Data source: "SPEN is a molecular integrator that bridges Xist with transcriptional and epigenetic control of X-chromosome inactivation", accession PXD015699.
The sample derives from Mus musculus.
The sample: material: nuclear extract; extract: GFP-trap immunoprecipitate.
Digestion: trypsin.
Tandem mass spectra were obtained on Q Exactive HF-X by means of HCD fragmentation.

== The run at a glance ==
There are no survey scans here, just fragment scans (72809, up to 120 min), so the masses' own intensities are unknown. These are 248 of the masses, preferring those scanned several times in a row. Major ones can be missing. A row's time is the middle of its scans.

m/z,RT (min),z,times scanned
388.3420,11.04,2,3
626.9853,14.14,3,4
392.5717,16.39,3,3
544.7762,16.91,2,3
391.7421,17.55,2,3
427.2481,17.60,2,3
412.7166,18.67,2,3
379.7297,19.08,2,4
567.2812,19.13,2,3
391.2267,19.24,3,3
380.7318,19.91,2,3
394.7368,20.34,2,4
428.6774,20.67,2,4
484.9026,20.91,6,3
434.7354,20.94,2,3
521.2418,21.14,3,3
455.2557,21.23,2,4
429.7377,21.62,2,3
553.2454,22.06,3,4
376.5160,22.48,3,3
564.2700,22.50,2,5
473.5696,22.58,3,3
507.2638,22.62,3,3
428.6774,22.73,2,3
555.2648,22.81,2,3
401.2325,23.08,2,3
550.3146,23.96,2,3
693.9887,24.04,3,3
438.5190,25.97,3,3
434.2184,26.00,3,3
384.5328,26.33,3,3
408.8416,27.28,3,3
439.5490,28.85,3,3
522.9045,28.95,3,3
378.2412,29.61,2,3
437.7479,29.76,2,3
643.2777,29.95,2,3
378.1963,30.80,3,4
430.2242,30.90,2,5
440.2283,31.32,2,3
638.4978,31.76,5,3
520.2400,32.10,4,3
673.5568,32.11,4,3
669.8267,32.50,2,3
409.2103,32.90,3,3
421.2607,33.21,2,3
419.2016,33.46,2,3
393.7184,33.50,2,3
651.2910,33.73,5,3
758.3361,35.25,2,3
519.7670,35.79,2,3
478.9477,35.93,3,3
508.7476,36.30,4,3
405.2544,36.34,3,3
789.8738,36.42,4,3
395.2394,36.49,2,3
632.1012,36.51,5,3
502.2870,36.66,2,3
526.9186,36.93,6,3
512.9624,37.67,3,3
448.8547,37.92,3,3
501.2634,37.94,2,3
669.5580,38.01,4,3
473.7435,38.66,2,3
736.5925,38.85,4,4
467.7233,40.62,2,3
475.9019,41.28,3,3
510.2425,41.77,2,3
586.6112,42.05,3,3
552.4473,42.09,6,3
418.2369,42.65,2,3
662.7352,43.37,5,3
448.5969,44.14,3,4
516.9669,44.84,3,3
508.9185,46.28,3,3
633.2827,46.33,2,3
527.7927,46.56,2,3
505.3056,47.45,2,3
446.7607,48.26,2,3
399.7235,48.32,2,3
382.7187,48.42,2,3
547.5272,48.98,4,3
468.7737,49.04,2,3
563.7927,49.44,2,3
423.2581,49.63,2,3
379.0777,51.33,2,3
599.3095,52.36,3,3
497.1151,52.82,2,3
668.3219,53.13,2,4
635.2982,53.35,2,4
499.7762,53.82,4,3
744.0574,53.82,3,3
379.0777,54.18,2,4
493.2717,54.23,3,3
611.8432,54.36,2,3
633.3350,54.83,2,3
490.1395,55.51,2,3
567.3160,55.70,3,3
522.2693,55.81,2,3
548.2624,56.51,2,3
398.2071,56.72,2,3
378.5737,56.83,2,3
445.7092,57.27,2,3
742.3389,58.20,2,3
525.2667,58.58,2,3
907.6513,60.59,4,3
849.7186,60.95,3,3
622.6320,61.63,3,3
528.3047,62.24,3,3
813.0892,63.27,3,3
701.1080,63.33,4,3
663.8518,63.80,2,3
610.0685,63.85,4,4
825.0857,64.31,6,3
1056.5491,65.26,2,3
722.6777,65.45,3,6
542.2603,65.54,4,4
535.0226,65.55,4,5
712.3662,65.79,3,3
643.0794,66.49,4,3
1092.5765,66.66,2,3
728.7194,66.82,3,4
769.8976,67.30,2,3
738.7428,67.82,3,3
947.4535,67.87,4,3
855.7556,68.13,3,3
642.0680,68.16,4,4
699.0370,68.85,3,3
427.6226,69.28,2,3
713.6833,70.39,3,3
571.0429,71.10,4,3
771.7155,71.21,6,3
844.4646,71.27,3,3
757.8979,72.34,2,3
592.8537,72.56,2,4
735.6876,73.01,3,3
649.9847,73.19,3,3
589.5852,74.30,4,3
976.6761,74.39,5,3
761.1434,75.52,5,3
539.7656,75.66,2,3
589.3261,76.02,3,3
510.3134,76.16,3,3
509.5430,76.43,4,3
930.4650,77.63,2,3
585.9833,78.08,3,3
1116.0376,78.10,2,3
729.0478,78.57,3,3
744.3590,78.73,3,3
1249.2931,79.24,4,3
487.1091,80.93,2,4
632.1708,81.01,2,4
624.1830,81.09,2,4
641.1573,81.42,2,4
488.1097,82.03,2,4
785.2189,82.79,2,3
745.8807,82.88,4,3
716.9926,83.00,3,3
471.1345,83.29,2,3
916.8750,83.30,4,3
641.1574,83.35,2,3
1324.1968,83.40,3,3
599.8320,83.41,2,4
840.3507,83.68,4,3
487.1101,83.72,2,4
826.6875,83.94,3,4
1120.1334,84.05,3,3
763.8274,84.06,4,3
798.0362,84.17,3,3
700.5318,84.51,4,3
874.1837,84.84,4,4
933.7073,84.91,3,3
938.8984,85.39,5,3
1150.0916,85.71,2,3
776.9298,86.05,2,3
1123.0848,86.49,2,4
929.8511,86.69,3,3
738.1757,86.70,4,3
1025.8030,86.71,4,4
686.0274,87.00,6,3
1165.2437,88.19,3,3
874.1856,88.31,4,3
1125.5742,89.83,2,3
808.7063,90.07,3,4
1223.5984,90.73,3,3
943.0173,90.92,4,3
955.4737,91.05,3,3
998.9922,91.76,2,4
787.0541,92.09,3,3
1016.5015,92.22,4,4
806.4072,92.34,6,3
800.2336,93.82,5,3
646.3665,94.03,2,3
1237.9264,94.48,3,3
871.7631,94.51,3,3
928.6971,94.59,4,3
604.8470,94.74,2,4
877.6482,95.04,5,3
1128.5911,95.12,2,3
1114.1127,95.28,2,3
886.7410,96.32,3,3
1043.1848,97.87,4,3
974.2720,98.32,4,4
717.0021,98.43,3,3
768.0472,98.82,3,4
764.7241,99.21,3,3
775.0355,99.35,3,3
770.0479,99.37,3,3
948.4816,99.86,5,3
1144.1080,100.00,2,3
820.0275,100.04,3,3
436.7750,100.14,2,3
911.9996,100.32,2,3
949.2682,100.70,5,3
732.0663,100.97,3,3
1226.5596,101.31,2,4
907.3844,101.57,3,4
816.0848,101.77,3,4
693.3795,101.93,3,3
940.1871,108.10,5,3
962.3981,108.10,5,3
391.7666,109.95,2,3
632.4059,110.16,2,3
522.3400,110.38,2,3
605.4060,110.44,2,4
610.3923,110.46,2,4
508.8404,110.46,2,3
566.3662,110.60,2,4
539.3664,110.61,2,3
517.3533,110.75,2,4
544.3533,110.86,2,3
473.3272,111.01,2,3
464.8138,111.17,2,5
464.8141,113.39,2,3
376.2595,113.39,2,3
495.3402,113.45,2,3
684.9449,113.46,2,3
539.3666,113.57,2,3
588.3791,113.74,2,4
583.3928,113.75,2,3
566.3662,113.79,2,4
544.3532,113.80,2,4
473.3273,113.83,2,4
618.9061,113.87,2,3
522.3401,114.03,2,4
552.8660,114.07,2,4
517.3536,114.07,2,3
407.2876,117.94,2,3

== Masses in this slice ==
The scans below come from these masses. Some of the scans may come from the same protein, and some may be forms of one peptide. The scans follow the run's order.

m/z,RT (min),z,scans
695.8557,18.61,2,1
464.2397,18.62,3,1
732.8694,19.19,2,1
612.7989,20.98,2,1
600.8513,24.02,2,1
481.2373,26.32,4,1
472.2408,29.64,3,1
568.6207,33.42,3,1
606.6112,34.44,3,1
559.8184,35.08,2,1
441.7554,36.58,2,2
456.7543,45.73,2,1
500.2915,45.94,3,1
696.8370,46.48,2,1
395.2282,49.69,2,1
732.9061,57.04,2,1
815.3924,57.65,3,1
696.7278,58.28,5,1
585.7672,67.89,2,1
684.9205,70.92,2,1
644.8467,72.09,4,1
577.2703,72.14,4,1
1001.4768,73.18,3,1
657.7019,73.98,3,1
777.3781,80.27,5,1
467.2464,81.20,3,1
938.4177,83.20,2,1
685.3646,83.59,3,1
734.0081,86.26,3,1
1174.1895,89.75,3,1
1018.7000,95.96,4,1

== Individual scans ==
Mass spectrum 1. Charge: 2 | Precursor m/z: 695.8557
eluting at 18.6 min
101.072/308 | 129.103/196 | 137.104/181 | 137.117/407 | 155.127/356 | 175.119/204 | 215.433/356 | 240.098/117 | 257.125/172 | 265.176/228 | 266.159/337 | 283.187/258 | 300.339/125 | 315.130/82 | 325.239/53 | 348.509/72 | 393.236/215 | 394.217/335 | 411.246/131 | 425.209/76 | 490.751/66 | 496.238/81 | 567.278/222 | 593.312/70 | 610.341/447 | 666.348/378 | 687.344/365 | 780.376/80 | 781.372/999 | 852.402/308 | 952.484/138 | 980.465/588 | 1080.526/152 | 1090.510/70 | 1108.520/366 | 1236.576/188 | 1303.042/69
Ions assigned: [(155.13, "y1+"), (283.19, "y2+"), (411.25, "y3+"), (610.34, "y5+"), (425.21, "b3+"), (496.24, "b4+"), (567.28, "b5+"), (666.35, "b6+"), (781.37, "b7+"), (852.40, "b8+"), (980.47, "b9+"), (1108.52, "b10+"), (1236.58, "b11+"), (137.12, "y1-H2O+"), (265.18, "y2-H2O+"), (266.16, "y2-NH3+"), (393.24, "y3-H2O+"), (394.22, "y3-NH3+"), (593.31, "y5-NH3+"), (1090.51, "b10-H2O+"), (1080.53, "a10+"), (687.34, "precursor-NH3++"), (257.13, "internal QQ"), (315.13, "internal DAQ"), (101.07, "immonium Q")]
Peptide: R[+10.0083]EEAAVDAQQQK[+8.0142], 99%
Protein: Plectin (Plec, Q9QXS1)

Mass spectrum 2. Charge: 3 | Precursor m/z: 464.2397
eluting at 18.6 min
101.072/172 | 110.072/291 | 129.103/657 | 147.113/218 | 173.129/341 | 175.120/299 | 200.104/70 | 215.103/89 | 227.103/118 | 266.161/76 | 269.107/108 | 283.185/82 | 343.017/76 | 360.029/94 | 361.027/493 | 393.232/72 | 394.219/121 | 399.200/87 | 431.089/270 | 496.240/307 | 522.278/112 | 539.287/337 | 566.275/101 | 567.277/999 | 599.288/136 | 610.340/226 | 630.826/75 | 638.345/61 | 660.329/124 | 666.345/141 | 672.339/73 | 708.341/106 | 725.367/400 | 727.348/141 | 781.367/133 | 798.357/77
Same neutral mass as scan 1, in a different charge state and at about the same time. The peaks in common include scan 1's b4+, b5+, b6+, b7+, y2+ and y5+.
Ions assigned: [(283.19, "y2+"), (610.34, "y5+"), (725.37, "y6+"), (496.24, "b4+"), (567.28, "b5+"), (666.35, "b6+"), (781.37, "b7+"), (266.16, "y2-NH3+"), (393.23, "y3-H2O+"), (394.22, "y3-NH3+"), (522.28, "y4-NH3+"), (708.34, "y6-NH3+"), (101.07, "immonium Q")]
Peptide: R[+10.0083]EEAAVDAQQQK[+8.0142], 90%
Protein: Plectin (Plec, Q9QXS1)

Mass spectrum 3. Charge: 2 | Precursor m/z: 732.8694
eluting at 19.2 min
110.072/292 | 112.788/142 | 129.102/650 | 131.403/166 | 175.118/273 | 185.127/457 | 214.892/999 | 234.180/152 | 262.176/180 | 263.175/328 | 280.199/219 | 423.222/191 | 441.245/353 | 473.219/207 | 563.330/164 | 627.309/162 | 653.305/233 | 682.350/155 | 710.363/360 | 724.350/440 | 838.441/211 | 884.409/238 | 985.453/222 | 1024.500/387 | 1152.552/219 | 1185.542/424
Ions assigned: [(185.13, "y1+"), (441.25, "y3+"), (627.31, "y5+"), (884.41, "y7+"), (985.45, "y8+"), (1185.54, "y10+"), (280.20, "b2+"), (710.36, "b6+"), (838.44, "b7+"), (1024.50, "b9+"), (1152.55, "b10+"), (263.18, "b2-NH3+"), (724.35, "precursor-NH3++")]
Peptide: LR[+10.0083]AETEQGEQQR[+10.0083], 99%
Protein: Plectin (Plec, Q9QXS1)

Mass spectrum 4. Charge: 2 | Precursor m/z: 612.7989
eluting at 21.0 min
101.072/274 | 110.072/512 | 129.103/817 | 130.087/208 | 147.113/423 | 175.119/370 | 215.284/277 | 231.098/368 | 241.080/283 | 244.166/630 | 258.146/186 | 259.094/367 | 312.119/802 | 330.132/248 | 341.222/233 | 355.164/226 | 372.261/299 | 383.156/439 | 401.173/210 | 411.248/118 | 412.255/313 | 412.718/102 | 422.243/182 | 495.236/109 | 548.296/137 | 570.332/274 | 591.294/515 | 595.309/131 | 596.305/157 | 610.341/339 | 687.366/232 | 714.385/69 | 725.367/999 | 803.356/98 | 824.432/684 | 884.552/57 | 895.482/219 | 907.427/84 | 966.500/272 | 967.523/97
Relative to scan 1, the neutral mass is about 166.11 Da lighter. The peaks in common include that scan's y3+ and y5+. Moved by the same mass: scan 1's b3+ to 259.09 (b2+ here), b4+ to 330.13 (b3+ here), b5+ to 401.17 (b4+ here).
Ions assigned: [(411.25, "y3+"), (610.34, "y5+"), (725.37, "y6+"), (824.43, "y7+"), (412.72, "y7++"), (895.48, "y8+"), (966.50, "y9+"), (259.09, "b2+"), (330.13, "b3+"), (401.17, "b4+"), (241.08, "b2-H2O+"), (312.12, "b3-H2O+"), (383.16, "b4-H2O+"), (231.10, "a2+"), (101.07, "immonium Q")]
Peptide: EEAAVDAQQQK[+8.0142], 99%
Protein: Plectin (Plec, Q9QXS1)

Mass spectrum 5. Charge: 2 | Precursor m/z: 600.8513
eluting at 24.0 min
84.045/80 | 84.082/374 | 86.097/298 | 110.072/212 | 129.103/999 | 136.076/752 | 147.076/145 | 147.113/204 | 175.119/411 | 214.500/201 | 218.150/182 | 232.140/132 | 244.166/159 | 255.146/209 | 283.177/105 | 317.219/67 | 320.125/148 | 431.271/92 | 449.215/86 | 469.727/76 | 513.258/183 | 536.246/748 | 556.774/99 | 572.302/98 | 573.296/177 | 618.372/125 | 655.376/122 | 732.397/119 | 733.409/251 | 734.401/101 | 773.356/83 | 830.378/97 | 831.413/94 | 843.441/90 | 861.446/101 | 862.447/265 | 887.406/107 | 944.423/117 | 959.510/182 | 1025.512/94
Ions assigned: [(147.11, "y1+"), (218.15, "y2+"), (317.22, "y3+"), (244.17, "y5++"), (831.41, "y8+"), (959.51, "y9+"), (129.10, "y1-H2O+"), (84.08, "immonium K-NH3"), (86.10, "immonium L/I")]
Peptide: KIKDDNGLVAK, 90%
Protein: Twinkle mtDNA helicase (Twnk, Q8CIW5)

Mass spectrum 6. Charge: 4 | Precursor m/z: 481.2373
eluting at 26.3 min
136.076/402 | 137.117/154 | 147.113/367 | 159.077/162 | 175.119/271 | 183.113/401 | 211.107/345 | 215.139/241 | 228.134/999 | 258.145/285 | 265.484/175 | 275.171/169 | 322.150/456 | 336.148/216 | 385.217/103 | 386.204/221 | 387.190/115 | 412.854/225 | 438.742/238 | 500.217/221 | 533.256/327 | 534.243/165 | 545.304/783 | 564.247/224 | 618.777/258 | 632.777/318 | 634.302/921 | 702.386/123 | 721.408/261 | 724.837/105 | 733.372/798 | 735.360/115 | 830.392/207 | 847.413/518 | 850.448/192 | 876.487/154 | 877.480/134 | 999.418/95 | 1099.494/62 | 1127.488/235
Ions assigned: [(147.11, "y1+"), (275.17, "y2+"), (545.30, "y5+"), (336.15, "b5++"), (999.42, "b8+"), (500.22, "b8++"), (1127.49, "b9+"), (564.25, "b9++"), (632.78, "b10++"), (724.84, "b12++"), (258.15, "y2-NH3+"), (385.22, "y3-H2O+"), (386.20, "y3-NH3+"), (1099.49, "a9+")]
Peptide: DFRDHAEQQHIAAQQK, 99%
Protein: SOSS complex subunit C (Inip, Q3TXT3)

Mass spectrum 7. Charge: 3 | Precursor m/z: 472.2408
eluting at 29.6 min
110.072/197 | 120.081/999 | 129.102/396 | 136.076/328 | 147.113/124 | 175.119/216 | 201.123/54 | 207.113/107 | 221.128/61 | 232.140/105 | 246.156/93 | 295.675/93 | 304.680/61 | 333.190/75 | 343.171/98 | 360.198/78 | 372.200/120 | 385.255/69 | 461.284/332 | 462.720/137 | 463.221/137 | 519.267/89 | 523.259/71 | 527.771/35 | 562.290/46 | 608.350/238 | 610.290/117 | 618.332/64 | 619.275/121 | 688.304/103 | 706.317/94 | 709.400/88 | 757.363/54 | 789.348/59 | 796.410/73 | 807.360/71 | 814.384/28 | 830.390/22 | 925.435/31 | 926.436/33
Ions assigned: [(147.11, "y1+"), (461.28, "y4+"), (608.35, "y5+"), (304.68, "y5++"), (709.40, "y6+"), (343.17, "b3+"), (706.32, "b6+"), (807.36, "b7+"), (129.10, "y1-H2O+"), (295.68, "y5-H2O++"), (527.77, "y9-H2O++"), (688.30, "b6-H2O+"), (789.35, "b7-H2O+"), (120.08, "immonium F")]
Peptide: ARDEFSTFGTRK, 99%
Protein: Calcium homeostasis endoplasmic reticulum protein (Cherp, Q8CGZ0)
Probable second peptide in the scan: QGFSYQGR/2 at m/z 471.73, with y1+ 175.12, y2+ 232.14, y3+ 360.20, y4+ 523.26, y5+ 610.29, y6+ 757.36, y7+ 814.38

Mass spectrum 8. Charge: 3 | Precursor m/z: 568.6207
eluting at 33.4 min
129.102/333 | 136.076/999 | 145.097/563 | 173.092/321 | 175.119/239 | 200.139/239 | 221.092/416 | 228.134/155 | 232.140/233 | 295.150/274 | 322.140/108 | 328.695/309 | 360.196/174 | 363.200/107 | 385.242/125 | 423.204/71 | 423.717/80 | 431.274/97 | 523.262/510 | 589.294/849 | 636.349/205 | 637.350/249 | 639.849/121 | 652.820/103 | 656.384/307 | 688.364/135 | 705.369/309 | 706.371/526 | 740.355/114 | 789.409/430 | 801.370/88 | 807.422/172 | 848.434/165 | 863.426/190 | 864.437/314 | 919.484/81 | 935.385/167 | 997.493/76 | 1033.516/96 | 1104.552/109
Ions assigned: [(175.12, "y1+"), (363.20, "y3+"), (589.29, "y5+"), (295.15, "y5++"), (688.36, "y6+"), (789.41, "y7+"), (173.09, "b3++")]
Peptide: ESKPSGN[+0.9840]TLTVPETSR, 50% / ESKPSGNTLTVPETSR with an M+1 precursor, 40% / TANLAEANASEEDKIK, 5%
Protein: Lysine-specific demethylase 6A (Kdm6a, O70546)

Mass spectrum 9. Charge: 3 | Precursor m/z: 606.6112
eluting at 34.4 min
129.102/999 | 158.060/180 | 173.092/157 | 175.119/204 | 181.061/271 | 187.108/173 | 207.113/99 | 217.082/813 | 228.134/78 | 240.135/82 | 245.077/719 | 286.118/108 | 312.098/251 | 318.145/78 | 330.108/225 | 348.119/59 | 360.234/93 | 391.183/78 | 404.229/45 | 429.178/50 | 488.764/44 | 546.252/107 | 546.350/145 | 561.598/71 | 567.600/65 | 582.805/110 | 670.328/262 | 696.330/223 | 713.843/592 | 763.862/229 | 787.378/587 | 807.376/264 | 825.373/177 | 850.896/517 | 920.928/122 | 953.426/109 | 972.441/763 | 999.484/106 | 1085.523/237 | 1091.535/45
Ions assigned: [(391.18, "y3+"), (1091.54, "y9+"), (670.33, "y11++"), (713.84, "y12++"), (787.38, "y13++"), (245.08, "b2+"), (217.08, "a2+")]
Peptide: DEFSTFGTRKEEKED, 90%
Protein: Calcium homeostasis endoplasmic reticulum protein (Cherp, Q8CGZ0)
Probable second peptide in the scan: KIFEYETQR/2 at m/z 607.31, with y1+ 175.12, y5+ 696.33, y6+ 825.37, y7+ 972.44, y8+ 1085.52

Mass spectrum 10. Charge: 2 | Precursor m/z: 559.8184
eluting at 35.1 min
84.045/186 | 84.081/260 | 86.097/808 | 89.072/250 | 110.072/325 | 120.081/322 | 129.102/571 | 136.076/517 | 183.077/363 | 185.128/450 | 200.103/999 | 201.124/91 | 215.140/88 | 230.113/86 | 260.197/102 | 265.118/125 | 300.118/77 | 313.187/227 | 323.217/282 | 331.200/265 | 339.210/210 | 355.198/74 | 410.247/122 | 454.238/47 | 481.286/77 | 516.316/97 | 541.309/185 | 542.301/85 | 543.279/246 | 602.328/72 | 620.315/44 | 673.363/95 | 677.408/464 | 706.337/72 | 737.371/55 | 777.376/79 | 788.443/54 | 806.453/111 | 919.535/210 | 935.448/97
Ions assigned: [(323.22, "y3+"), (410.25, "y4+"), (481.29, "y5+"), (677.41, "y7+"), (339.21, "y7++"), (806.45, "y8+"), (919.54, "y9+"), (200.10, "b2+"), (313.19, "b3+"), (788.44, "y8-H2O+"), (183.08, "b2-NH3+"), (355.20, "internal PVAS"), (84.05, "immonium E-H2O"), (86.10, "immonium L/I")]
Peptide: AQLEPVASPAK[+8.0142], 99%
Protein: Plectin (Plec, Q9QXS1)

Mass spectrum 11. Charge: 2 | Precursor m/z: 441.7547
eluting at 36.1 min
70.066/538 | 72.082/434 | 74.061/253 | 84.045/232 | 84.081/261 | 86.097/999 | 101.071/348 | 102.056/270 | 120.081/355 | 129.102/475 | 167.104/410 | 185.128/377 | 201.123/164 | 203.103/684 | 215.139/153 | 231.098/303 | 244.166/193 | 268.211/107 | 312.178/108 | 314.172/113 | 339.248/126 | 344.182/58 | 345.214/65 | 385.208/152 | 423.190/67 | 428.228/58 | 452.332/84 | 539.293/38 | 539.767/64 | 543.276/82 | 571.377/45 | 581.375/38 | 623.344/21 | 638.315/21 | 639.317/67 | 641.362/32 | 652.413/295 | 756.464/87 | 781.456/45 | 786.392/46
Ions assigned: [(268.21, "y2+"), (339.25, "y3+"), (452.33, "y4+"), (581.38, "y5+"), (652.41, "y6+"), (781.46, "y7+"), (231.10, "b2+"), (74.06, "a1+"), (203.10, "a2+"), (314.17, "internal AEI"), (385.21, "internal AEIA"), (84.05, "immonium E-H2O"), (86.10, "immonium L/I"), (102.06, "immonium E")]
Peptide: TEAEIALK[+8.0142], 99%
Protein: Plectin (Plec, Q9QXS1)

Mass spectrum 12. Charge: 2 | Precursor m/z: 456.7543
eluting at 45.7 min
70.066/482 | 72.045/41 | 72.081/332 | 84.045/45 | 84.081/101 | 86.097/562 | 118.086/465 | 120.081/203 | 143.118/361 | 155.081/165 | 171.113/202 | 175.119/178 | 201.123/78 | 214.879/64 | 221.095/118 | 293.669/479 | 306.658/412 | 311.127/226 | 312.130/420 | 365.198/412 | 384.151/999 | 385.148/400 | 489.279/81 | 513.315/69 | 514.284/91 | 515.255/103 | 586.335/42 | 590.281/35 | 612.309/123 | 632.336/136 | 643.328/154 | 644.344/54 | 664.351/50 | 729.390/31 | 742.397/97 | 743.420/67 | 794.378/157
Ions assigned: [(514.28, "y4+"), (643.33, "y5+"), (742.40, "y6+"), (171.11, "b2+"), (143.12, "a2+"), (72.08, "immonium V"), (84.05, "immonium E-H2O"), (86.10, "immonium L/I")]
Peptide: GLVEDTLR[+10.0083], 50% / another sequence or form, 50%
Protein: Plectin (Plec, Q9QXS1), if the peptide is right

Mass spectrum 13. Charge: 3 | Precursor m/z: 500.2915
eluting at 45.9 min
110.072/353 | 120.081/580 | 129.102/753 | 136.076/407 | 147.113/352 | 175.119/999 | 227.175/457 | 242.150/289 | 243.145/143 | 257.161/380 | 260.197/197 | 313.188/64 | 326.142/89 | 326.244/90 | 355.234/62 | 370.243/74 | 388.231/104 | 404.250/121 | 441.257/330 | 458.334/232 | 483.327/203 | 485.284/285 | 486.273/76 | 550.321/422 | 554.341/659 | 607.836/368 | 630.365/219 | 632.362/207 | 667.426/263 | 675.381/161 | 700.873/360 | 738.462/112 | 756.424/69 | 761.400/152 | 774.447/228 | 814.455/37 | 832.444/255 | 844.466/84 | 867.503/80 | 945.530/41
Ions assigned: [(147.11, "y1+"), (404.25, "y3+"), (632.36, "y5+"), (761.40, "y6+"), (832.44, "y7+"), (945.53, "y8+"), (441.26, "b4+"), (554.34, "b5+"), (667.43, "b6+"), (738.46, "b7+"), (867.50, "b8+"), (129.10, "y1-H2O+")]
Peptide: NRVAILAELDKEK, 99%
Protein: SOSS complex subunit C (Inip, Q3TXT3)

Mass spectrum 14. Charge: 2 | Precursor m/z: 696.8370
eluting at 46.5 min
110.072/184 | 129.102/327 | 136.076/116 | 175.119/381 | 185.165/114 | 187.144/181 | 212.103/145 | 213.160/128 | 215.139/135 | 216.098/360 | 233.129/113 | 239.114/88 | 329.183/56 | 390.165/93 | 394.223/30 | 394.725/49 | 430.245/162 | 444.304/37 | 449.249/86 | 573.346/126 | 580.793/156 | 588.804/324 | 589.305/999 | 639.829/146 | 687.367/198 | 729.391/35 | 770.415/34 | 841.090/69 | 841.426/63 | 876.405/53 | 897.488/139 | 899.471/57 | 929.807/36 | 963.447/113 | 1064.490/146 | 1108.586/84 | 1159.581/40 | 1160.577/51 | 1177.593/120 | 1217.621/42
Ions assigned: [(430.25, "y3+"), (876.41, "y7+"), (963.45, "y8+"), (1064.49, "y9+"), (1177.59, "y10+"), (216.10, "b2+"), (329.18, "b3+"), (129.10, "y1-H2O+"), (1159.58, "y10-H2O+"), (1160.58, "y10-H2O+ isotope")]
Peptide: TNLTSSTEEPWK, 90%
Protein: Lysine-specific demethylase 6A (Kdm6a, O70546)

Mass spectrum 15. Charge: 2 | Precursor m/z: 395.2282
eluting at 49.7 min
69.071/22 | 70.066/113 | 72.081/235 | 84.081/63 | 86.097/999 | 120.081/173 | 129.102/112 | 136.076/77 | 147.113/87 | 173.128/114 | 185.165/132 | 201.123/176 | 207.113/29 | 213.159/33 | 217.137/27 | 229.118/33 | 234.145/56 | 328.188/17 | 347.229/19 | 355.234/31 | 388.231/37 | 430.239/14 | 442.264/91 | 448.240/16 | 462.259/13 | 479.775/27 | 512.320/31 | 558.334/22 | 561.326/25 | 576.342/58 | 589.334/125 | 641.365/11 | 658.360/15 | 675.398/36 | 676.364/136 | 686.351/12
Ions assigned: [(355.23, "y3+"), (442.26, "y4+"), (589.33, "y5+"), (676.36, "y6+"), (201.12, "b2+"), (658.36, "y6-H2O+"), (173.13, "a2+"), (86.10, "immonium L/I"), (120.08, "immonium F")]
Peptide: LSFSGLR[+10.0083], 98%
Protein: Plectin (Plec, Q9QXS1) (or a close relative)

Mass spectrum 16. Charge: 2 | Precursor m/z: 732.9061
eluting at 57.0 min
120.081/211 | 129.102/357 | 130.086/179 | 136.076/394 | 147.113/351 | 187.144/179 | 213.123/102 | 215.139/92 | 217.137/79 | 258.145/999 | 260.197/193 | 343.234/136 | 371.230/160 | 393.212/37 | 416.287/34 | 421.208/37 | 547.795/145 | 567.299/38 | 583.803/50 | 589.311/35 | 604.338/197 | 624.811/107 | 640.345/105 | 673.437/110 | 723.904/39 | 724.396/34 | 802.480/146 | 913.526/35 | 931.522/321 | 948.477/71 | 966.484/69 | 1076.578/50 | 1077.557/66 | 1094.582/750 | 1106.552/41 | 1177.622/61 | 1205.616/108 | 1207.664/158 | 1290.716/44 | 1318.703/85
Ions assigned: [(147.11, "y1+"), (1094.58, "y9+"), (547.80, "y9++"), (1207.66, "y10+"), (604.34, "y10++"), (258.15, "b2+"), (371.23, "b3+"), (1318.70, "b11+"), (129.10, "y1-H2O+"), (130.09, "y1-NH3+"), (1076.58, "y9-H2O+"), (1077.56, "y9-NH3+"), (343.23, "a3+"), (723.90, "precursor-H2O++"), (724.40, "precursor-NH3++"), (136.08, "immonium Y")]
Peptide: KEIEDLYSR[+14.0157]LGK, 35% / another sequence or form, 65%
Protein: Serine/threonine-protein kinase WNK4 (Wnk4, Q80UE6), if the peptide is right

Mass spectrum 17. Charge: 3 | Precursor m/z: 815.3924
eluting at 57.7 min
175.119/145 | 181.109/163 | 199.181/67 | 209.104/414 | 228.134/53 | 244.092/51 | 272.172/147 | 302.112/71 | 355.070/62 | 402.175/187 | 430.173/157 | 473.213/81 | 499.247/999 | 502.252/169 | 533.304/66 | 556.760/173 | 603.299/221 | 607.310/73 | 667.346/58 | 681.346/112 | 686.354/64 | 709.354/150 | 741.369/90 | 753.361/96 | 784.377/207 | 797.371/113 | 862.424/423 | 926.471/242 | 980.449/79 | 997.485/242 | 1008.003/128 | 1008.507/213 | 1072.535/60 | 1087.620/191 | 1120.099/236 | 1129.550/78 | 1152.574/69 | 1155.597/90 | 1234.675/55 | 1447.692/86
Ions assigned: [(175.12, "y1+"), (997.49, "y7+"), (499.25, "y7++"), (556.76, "y8++"), (784.38, "y13++"), (862.42, "y15++"), (926.47, "y16++"), (1008.00, "y17++"), (1129.55, "y19++"), (302.11, "b2+"), (430.17, "b3+"), (1447.69, "b13+"), (402.18, "a3+"), (228.13, "internal GVA"), (244.09, "internal DQ"), (1008.51, "y17++ isotope")]
Peptide: WDQYKGVGVALDDPYENYRR, 90%
Protein: Calcium homeostasis endoplasmic reticulum protein (Cherp, Q8CGZ0)

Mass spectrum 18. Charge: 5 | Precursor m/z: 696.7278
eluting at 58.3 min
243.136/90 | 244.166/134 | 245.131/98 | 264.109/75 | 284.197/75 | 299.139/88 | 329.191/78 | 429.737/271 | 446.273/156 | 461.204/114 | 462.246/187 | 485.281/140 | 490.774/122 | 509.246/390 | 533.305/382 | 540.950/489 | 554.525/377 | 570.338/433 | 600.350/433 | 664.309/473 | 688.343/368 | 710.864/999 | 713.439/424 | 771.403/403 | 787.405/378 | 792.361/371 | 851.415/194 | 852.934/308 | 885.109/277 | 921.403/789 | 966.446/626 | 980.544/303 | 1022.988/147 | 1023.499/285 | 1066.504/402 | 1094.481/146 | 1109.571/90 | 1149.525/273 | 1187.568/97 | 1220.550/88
Ions assigned: [(570.34, "y5+"), (851.42, "y15++"), (966.45, "y17++"), (1022.99, "y18++"), (1066.50, "y19++"), (462.25, "b4+"), (664.31, "b6+"), (792.36, "b7+"), (921.40, "b8+"), (461.20, "b8++"), (1149.53, "b10+"), (1220.55, "b11+"), (1023.50, "y18++ isotope")]
Peptide: RGTFSDQELDAQSLDDEDDSLQHAVHPALNR, 90%
Protein: SLAIN motif-containing protein 2 (Slain2, Q8CI08)

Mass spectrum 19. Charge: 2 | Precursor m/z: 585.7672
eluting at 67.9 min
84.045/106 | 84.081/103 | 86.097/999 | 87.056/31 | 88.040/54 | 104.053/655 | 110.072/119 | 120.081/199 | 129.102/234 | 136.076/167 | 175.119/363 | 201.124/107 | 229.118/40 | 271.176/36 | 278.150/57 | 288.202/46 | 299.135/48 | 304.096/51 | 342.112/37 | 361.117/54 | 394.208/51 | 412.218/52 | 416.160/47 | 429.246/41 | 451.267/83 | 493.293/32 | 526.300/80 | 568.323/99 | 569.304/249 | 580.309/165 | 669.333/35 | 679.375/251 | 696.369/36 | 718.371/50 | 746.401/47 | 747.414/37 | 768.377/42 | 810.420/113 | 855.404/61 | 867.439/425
Ions assigned: [(175.12, "y1+"), (288.20, "y2+"), (451.27, "y3+"), (580.31, "y4+"), (679.38, "y5+"), (810.42, "y6+"), (867.44, "y7+"), (304.10, "b3+"), (361.12, "b4+"), (271.18, "y2-NH3+"), (88.04, "a1+"), (201.12, "internal VE-CO"), (229.12, "internal VE"), (84.05, "immonium E-H2O"), (86.10, "immonium L/I"), (104.05, "immonium M"), (136.08, "immonium Y")]
Peptide: DGMGMVEYLR, 99%
Protein: Serine/arginine-rich splicing factor 9 (Srsf9, Q9D0B0)

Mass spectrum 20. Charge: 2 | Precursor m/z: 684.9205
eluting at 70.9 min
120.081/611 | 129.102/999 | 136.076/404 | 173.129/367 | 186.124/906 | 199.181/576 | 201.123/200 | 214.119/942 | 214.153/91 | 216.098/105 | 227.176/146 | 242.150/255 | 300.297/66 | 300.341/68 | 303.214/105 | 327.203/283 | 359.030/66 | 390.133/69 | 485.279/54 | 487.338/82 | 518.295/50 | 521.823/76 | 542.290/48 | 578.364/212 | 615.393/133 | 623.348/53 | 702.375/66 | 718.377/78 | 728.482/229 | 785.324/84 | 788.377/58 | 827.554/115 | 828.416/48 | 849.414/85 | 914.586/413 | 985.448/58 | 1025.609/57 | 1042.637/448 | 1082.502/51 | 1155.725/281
Ions assigned: [(303.21, "y2+"), (487.34, "y4+"), (615.39, "y5+"), (728.48, "y6+"), (827.55, "y7+"), (914.59, "y8+"), (1042.64, "y9+"), (521.82, "y9++"), (1155.73, "y10+"), (578.36, "y10++"), (214.12, "b2+"), (327.20, "b3+"), (542.29, "b5+"), (129.10, "y1-H2O+"), (1025.61, "y9-NH3+"), (623.35, "b6-H2O+"), (186.12, "a2+"), (214.15, "internal IQ-CO"), (216.10, "internal QS"), (242.15, "internal IQ")]
Peptide: NVIQSVLQAIRK, 99%
Protein: Cytoplasmic FMR1-interacting protein 1 (Cyfip1, Q7TMB8)

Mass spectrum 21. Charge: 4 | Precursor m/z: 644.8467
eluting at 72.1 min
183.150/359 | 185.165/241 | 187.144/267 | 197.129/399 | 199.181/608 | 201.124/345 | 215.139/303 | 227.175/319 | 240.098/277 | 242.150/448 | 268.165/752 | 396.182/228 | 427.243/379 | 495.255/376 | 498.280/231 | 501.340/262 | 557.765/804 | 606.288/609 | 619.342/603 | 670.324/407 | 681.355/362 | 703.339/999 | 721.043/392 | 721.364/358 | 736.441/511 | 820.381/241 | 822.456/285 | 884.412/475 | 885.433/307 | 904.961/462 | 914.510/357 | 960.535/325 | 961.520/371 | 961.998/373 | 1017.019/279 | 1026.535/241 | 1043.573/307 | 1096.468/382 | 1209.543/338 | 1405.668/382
Ions assigned: [(619.34, "y6+"), (960.54, "y9+"), (904.96, "y16++"), (961.52, "y17++"), (1017.02, "y18-NH3++"), (268.17, "b3-H2O+")]
Peptide: ATILQQLGWMHHTVDLLGDKATK, 60% / another sequence or form, 40%
Protein: Lysine-specific demethylase 6A (Kdm6a, O70546), if the peptide is right

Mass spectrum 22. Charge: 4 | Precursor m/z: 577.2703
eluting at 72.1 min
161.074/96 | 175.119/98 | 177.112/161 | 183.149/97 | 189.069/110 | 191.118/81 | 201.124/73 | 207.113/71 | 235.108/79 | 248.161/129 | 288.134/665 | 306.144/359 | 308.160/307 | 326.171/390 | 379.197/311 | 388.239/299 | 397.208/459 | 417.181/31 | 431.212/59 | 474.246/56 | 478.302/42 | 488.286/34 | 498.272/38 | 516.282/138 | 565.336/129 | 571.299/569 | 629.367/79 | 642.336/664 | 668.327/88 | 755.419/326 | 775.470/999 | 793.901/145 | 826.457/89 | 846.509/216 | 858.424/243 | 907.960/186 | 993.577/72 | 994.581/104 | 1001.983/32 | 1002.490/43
Ions assigned: [(175.12, "y1+"), (326.17, "y5++"), (793.90, "y12++"), (858.42, "y13++"), (907.96, "y14++"), (1001.98, "y16++"), (668.33, "y16+++"), (1002.49, "y16++ isotope")]
Peptide: DGMGMVEYLRKEDMEYALR, 90%
Protein: Serine/arginine-rich splicing factor 9 (Srsf9, Q9D0B0)

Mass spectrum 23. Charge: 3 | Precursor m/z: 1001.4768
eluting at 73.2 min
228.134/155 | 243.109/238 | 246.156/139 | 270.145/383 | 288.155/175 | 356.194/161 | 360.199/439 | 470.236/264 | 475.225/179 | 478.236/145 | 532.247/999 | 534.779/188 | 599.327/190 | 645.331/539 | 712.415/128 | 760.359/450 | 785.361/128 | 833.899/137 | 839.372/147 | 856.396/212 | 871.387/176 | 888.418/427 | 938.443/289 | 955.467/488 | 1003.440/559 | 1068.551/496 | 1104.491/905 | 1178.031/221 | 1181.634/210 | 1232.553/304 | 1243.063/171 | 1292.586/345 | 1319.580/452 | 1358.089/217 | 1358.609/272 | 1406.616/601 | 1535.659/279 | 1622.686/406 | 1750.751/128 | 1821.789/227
Ions assigned: [(246.16, "y2+"), (360.20, "y3+"), (475.23, "y4+"), (532.25, "y5+"), (645.33, "y6+"), (760.36, "y7+"), (888.42, "y8+"), (1003.44, "y9+"), (1104.49, "y10+"), (1232.55, "y11+"), (1319.58, "y12+"), (1406.62, "y13+"), (1535.66, "y14+"), (1622.69, "y15+"), (1750.75, "y16+"), (1821.79, "y17+"), (228.13, "b2+"), (356.19, "b3+"), (470.24, "b4+"), (785.36, "b7+"), (856.40, "b8+"), (955.47, "b9+"), (1068.55, "b10+"), (1181.63, "b11+"), (871.39, "y8-NH3+"), (839.37, "b8-NH3+"), (938.44, "b9-NH3+"), (243.11, "internal NQ")]
Peptide: LNQNPSMAVLIAQSESSQTDQDLGDNAR, 99%
Protein: Protein AF-10 (Mllt10, O54826)

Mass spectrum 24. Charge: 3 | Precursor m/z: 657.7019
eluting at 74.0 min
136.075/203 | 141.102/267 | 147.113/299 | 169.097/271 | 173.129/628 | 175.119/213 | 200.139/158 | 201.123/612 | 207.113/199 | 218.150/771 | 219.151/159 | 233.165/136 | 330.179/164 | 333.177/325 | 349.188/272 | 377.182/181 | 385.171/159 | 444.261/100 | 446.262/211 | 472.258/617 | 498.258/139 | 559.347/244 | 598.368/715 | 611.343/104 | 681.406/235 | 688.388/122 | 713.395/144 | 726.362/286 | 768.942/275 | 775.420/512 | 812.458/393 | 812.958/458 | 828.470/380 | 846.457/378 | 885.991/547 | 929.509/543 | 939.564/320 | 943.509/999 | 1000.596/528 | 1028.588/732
Ions assigned: [(147.11, "y1+"), (218.15, "y2+"), (333.18, "y3+"), (446.26, "y4+"), (559.35, "y5+"), (688.39, "y6+"), (775.42, "y7+"), (846.46, "y8+"), (943.51, "y9+"), (472.26, "y9++"), (768.94, "y15++"), (812.46, "y16++"), (885.99, "y17++"), (201.12, "b2+"), (1028.59, "b10+"), (200.14, "y2-H2O+"), (330.18, "b3-H2O+"), (173.13, "a2+"), (1000.60, "a10+"), (141.10, "internal AP-CO"), (169.10, "internal AP"), (385.17, "internal PASE"), (498.26, "internal PASEL"), (611.34, "internal PASELL"), (812.96, "y16++ isotope")]
Peptide: LSFSGLRAPVPASELLDAK, 99%
Protein: Plectin (Plec, Q9QXS1)

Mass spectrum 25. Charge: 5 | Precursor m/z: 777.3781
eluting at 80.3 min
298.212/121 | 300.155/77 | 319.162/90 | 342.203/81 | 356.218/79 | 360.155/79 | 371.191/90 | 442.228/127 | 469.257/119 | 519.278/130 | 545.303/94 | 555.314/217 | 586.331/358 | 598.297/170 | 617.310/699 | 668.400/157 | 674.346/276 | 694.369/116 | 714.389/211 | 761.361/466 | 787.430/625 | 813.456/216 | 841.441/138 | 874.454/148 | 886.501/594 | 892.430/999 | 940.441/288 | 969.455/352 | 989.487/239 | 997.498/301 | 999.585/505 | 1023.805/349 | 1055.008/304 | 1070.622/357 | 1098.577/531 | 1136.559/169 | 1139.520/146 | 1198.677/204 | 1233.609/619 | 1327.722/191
Ions assigned: [(469.26, "y3+"), (598.30, "y4+"), (761.36, "y5+"), (874.45, "y6+"), (298.21, "b3+"), (668.40, "b7+")]
Peptide: LLAAVEAFYSPPSHDRPRNSEGWEQNGLYEFFR, 60% / another sequence or form, 40%
Protein: Calcium homeostasis endoplasmic reticulum protein (Cherp, Q8CGZ0), if the peptide is right
Probable second peptide in the scan: LLEQALVIEEQLR/2 at m/z 777.45, with b3+ 356.22, y4+ 545.30, b5+ 555.31, y5+ 674.35, y6+ 787.43, y7+ 886.50, y8+ 999.59, y9+ 1070.62, y10+ 1198.68, y11+ 1327.72

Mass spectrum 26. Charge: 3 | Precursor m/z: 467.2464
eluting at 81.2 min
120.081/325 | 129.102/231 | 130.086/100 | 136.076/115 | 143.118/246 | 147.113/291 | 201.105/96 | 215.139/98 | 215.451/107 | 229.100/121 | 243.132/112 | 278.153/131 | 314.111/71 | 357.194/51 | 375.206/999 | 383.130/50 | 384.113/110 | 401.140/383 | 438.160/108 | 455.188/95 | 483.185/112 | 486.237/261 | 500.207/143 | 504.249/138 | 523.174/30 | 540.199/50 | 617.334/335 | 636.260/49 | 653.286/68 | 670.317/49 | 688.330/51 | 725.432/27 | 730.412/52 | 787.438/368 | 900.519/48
Ions assigned: [(147.11, "y1+"), (278.15, "y2+"), (375.21, "y3+"), (504.25, "y4+"), (617.33, "y5+"), (730.41, "y6+"), (787.44, "y7+"), (900.52, "y8+"), (401.14, "b4+"), (500.21, "b5+"), (670.32, "b7+"), (129.10, "y1-H2O+"), (130.09, "y1-NH3+"), (486.24, "y4-H2O+"), (357.19, "y6-NH3++"), (383.13, "b4-H2O+"), (384.11, "b4-NH3+"), (483.19, "b5-NH3+"), (653.29, "b7-NH3+"), (201.11, "internal PM-CO"), (215.14, "internal LE-CO"), (229.10, "internal PM"), (243.13, "internal LE")]
Peptide: DNNGVIGLLEPMK, 99%
Protein: Regulator of chromosome condensation (Rcc1, Q8VE37)

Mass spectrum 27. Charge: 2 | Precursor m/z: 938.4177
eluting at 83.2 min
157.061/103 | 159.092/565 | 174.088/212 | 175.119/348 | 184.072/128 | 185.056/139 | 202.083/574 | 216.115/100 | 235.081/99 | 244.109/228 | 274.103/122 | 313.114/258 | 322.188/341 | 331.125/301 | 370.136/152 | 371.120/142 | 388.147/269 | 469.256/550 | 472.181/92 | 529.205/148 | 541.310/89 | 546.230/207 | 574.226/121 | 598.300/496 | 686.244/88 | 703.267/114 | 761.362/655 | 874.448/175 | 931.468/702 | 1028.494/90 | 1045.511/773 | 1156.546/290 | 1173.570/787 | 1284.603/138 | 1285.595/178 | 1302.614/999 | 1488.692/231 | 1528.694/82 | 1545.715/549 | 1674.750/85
Ions assigned: [(175.12, "y1+"), (322.19, "y2+"), (469.26, "y3+"), (598.30, "y4+"), (761.36, "y5+"), (874.45, "y6+"), (931.47, "y7+"), (1045.51, "y8+"), (1173.57, "y9+"), (1302.61, "y10+"), (1488.69, "y11+"), (1545.72, "y12+"), (1674.75, "y13+"), (202.08, "b2+"), (331.13, "b3+"), (388.15, "b4+"), (574.23, "b5+"), (703.27, "b6+"), (1028.49, "y8-NH3+"), (1156.55, "y9-NH3+"), (1284.60, "y10-H2O+"), (1285.60, "y10-NH3+"), (1528.69, "y12-NH3+"), (184.07, "b2-H2O+"), (185.06, "b2-NH3+"), (313.11, "b3-H2O+"), (370.14, "b4-H2O+"), (371.12, "b4-NH3+"), (686.24, "b6-NH3+"), (174.09, "a2+"), (546.23, "a5+"), (216.12, "internal GW-CO"), (244.11, "internal GW"), (274.10, "internal SEG"), (159.09, "immonium W")]
Peptide: NSEGWEQNGLYEFFR, 99%
Protein: Calcium homeostasis endoplasmic reticulum protein (Cherp, Q8CGZ0)

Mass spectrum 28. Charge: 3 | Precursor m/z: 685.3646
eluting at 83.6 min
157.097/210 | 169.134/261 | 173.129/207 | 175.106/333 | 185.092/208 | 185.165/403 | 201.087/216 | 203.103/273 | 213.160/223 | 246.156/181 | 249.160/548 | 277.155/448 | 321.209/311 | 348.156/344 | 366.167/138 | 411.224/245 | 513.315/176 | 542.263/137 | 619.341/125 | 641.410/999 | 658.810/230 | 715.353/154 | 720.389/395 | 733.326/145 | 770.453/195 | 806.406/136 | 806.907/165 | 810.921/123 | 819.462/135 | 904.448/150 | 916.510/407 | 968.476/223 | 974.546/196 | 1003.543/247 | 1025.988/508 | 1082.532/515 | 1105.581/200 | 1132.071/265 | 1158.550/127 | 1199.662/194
Ions assigned: [(619.34, "y5+"), (720.39, "y6+"), (819.46, "y7+"), (916.51, "y8+"), (1003.54, "y9+"), (1199.66, "y11+"), (201.09, "b2+"), (411.22, "b4+")]
Peptide: EALPALEMPVSPVTTTEIR, 90%
Protein: Twinkle mtDNA helicase (Twnk, Q8CIW5)

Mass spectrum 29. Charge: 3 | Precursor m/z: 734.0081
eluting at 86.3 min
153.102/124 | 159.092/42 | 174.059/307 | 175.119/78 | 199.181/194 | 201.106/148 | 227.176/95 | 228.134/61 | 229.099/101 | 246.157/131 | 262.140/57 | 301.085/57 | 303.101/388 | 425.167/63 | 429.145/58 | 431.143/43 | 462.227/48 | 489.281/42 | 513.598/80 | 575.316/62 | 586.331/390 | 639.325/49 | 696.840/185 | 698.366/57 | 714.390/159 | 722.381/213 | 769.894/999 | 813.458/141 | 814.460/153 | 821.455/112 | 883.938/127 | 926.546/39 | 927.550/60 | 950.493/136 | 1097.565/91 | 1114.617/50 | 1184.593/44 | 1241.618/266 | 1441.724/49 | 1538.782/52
Ions assigned: [(262.14, "y2+"), (1114.62, "y9+"), (1441.72, "y12+"), (1538.78, "y13+"), (769.89, "y13++"), (883.94, "y15++"), (174.06, "b1+"), (303.10, "b2+"), (425.17, "internal PPDD")]
Peptide: [+42.0106]-MEMPMPPDDQELRNVIDK, 90%
Protein: Calcium homeostasis endoplasmic reticulum protein (Cherp, Q8CGZ0)
Probable second peptide in the scan: LLGSFEVFITDAR/2 at m/z 734.40, with y1+ 175.12, b2+ 227.18, y2+ 246.16, y4+ 462.23, y5+ 575.32, y6+ 722.38, y7+ 821.46, y8+ 950.49, y9+ 1097.57, y10+ 1184.59, y11+ 1241.62

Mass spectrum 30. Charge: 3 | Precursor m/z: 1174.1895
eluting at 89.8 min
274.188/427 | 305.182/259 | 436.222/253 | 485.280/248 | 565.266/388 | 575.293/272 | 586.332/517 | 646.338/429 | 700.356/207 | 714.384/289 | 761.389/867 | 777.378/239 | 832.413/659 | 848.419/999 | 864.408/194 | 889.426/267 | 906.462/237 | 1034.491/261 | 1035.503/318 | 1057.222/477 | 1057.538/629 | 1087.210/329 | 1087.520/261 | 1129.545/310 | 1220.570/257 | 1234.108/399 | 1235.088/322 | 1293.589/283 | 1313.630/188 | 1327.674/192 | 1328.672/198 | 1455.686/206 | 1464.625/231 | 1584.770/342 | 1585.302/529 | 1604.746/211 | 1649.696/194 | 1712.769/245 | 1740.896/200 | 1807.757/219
Ions assigned: [(305.18, "y3+"), (436.22, "y4+"), (565.27, "y5+"), (761.39, "y7+"), (848.42, "y8+"), (1034.49, "y9+"), (1220.57, "y11+"), (1464.63, "y13+"), (1649.70, "y15+"), (1807.76, "y17+"), (575.29, "b5+"), (646.34, "b6+"), (832.41, "b7+"), (889.43, "b8+"), (1712.77, "b15+"), (1087.52, "y10-H2O+"), (1035.50, "y9+ isotope")]
Peptide: DGRVFAWGM[+15.9949]GTNYQLGTGQDEDAWSPVEMTGK with an M+1 precursor, 85% / another sequence or form, 15%
Protein: Regulator of chromosome condensation (Rcc1, Q8VE37)

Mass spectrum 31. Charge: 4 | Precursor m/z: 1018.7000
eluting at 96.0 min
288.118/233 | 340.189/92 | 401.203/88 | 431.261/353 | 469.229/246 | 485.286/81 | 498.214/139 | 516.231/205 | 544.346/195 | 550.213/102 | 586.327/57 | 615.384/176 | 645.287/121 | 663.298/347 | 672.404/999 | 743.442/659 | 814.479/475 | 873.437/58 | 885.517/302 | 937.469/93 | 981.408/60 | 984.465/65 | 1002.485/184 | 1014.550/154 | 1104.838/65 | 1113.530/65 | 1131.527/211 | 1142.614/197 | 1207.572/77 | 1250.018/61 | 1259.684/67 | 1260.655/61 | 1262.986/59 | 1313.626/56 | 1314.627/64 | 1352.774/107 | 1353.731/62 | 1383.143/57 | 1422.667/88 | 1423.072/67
Ions assigned: no assignments
Peptide: not identified

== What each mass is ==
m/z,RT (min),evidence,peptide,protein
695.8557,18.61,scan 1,R[+10.0083]EEAAVDAQQQK[+8.0142],Plec
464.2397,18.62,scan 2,R[+10.0083]EEAAVDAQQQK[+8.0142],Plec
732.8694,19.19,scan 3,LR[+10.0083]AETEQGEQQR[+10.0083],Plec
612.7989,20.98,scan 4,EEAAVDAQQQK[+8.0142],Plec
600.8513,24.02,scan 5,KIKDDNGLVAK,Twnk
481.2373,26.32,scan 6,DFRDHAEQQHIAAQQK,Inip
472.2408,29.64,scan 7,ARDEFSTFGTRK,Cherp
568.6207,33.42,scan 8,ESKPSGN[+0.9840]TLTVPETSR (uncertain),Kdm6a
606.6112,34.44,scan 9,DEFSTFGTRKEEKED,Cherp
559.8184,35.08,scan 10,AQLEPVASPAK[+8.0142],Plec
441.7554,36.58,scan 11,TEAEIALK[+8.0142],Plec
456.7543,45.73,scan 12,GLVEDTLR[+10.0083] (uncertain),"Plec, if the peptide is right"
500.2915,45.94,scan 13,NRVAILAELDKEK,Inip
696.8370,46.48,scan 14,TNLTSSTEEPWK,Kdm6a
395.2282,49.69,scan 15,LSFSGLR[+10.0083],Plec (or a close relative)
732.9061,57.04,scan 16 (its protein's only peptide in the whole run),KEIEDLYSR[+14.0157]LGK (only a guess),"Wnk4, if the peptide is right (rests on one peptide)"
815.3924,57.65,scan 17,WDQYKGVGVALDDPYENYRR,Cherp
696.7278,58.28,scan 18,RGTFSDQELDAQSLDDEDDSLQHAVHPALNR,Slain2
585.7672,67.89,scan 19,DGMGMVEYLR,Srsf9
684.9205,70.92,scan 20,NVIQSVLQAIRK,Cyfip1
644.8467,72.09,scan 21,ATILQQLGWMHHTVDLLGDKATK (uncertain),"Kdm6a, if the peptide is right"
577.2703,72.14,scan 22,DGMGMVEYLRKEDMEYALR,Srsf9
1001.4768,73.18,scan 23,LNQNPSMAVLIAQSESSQTDQDLGDNAR,Mllt10
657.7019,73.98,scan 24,LSFSGLRAPVPASELLDAK,Plec
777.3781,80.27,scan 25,LLAAVEAFYSPPSHDRPRNSEGWEQNGLYEFFR (uncertain),"Cherp, if the peptide is right"
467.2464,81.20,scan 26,DNNGVIGLLEPMK,Rcc1
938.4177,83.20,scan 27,NSEGWEQNGLYEFFR,Cherp
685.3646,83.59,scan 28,EALPALEMPVSPVTTTEIR,Twnk
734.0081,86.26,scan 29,[+42.0106]-MEMPMPPDDQELRNVIDK,Cherp
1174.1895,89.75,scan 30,DGRVFAWGM[+15.9949]GTNYQLGTGQDEDAWSPVEMTGK with an M+1 precursor,Rcc1
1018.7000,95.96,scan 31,unknown,-

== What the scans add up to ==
- Scans 1, 2, 3, 4, 10, 11, 15 and 24: 7 peptides of Plectin (Plec, Q9QXS1). These scans cover residues 1436-1446, 1549-1560, 1863-1874, 1995-2002 and 3447-3465 of its 4691 residues. 1 of the peptides could also come from a close relative. Scan 12 may belong here too.
- Scans 5 and 28: 2 peptides of Twinkle mtDNA helicase (Twnk, Q8CIW5). These scans cover residues 43-61 and 641-651 of its 685 residues.
- Scans 6 and 13: 2 peptides of SOSS complex subunit C (Inip, Q3TXT3). These scans cover residues 14-26 and 54-69 of its 104 residues.
- Scans 7, 9, 17, 27 and 29: 5 peptides of Calcium homeostasis endoplasmic reticulum protein (Cherp, Q8CGZ0). These scans cover residues 1-18, 713-727, 889-908 and 920-936 of its 936 residues. Scan 25 may belong here too.
- Scans 8 and 14: 2 peptides of Lysine-specific demethylase 6A (Kdm6a, O70546). These scans cover residues 622-633 and 717-732 of its 1401 residues. Scan 21 may belong here too.
- Scans 19 and 22: 2 peptides of Serine/arginine-rich splicing factor 9 (Srsf9, Q9D0B0). These scans cover residues 146-164 of its 222 residues.
- Scans 26 and 30: 2 peptides of Regulator of chromosome condensation (Rcc1, Q8VE37). These scans cover residues 148-160 and 363-394 of its 421 residues.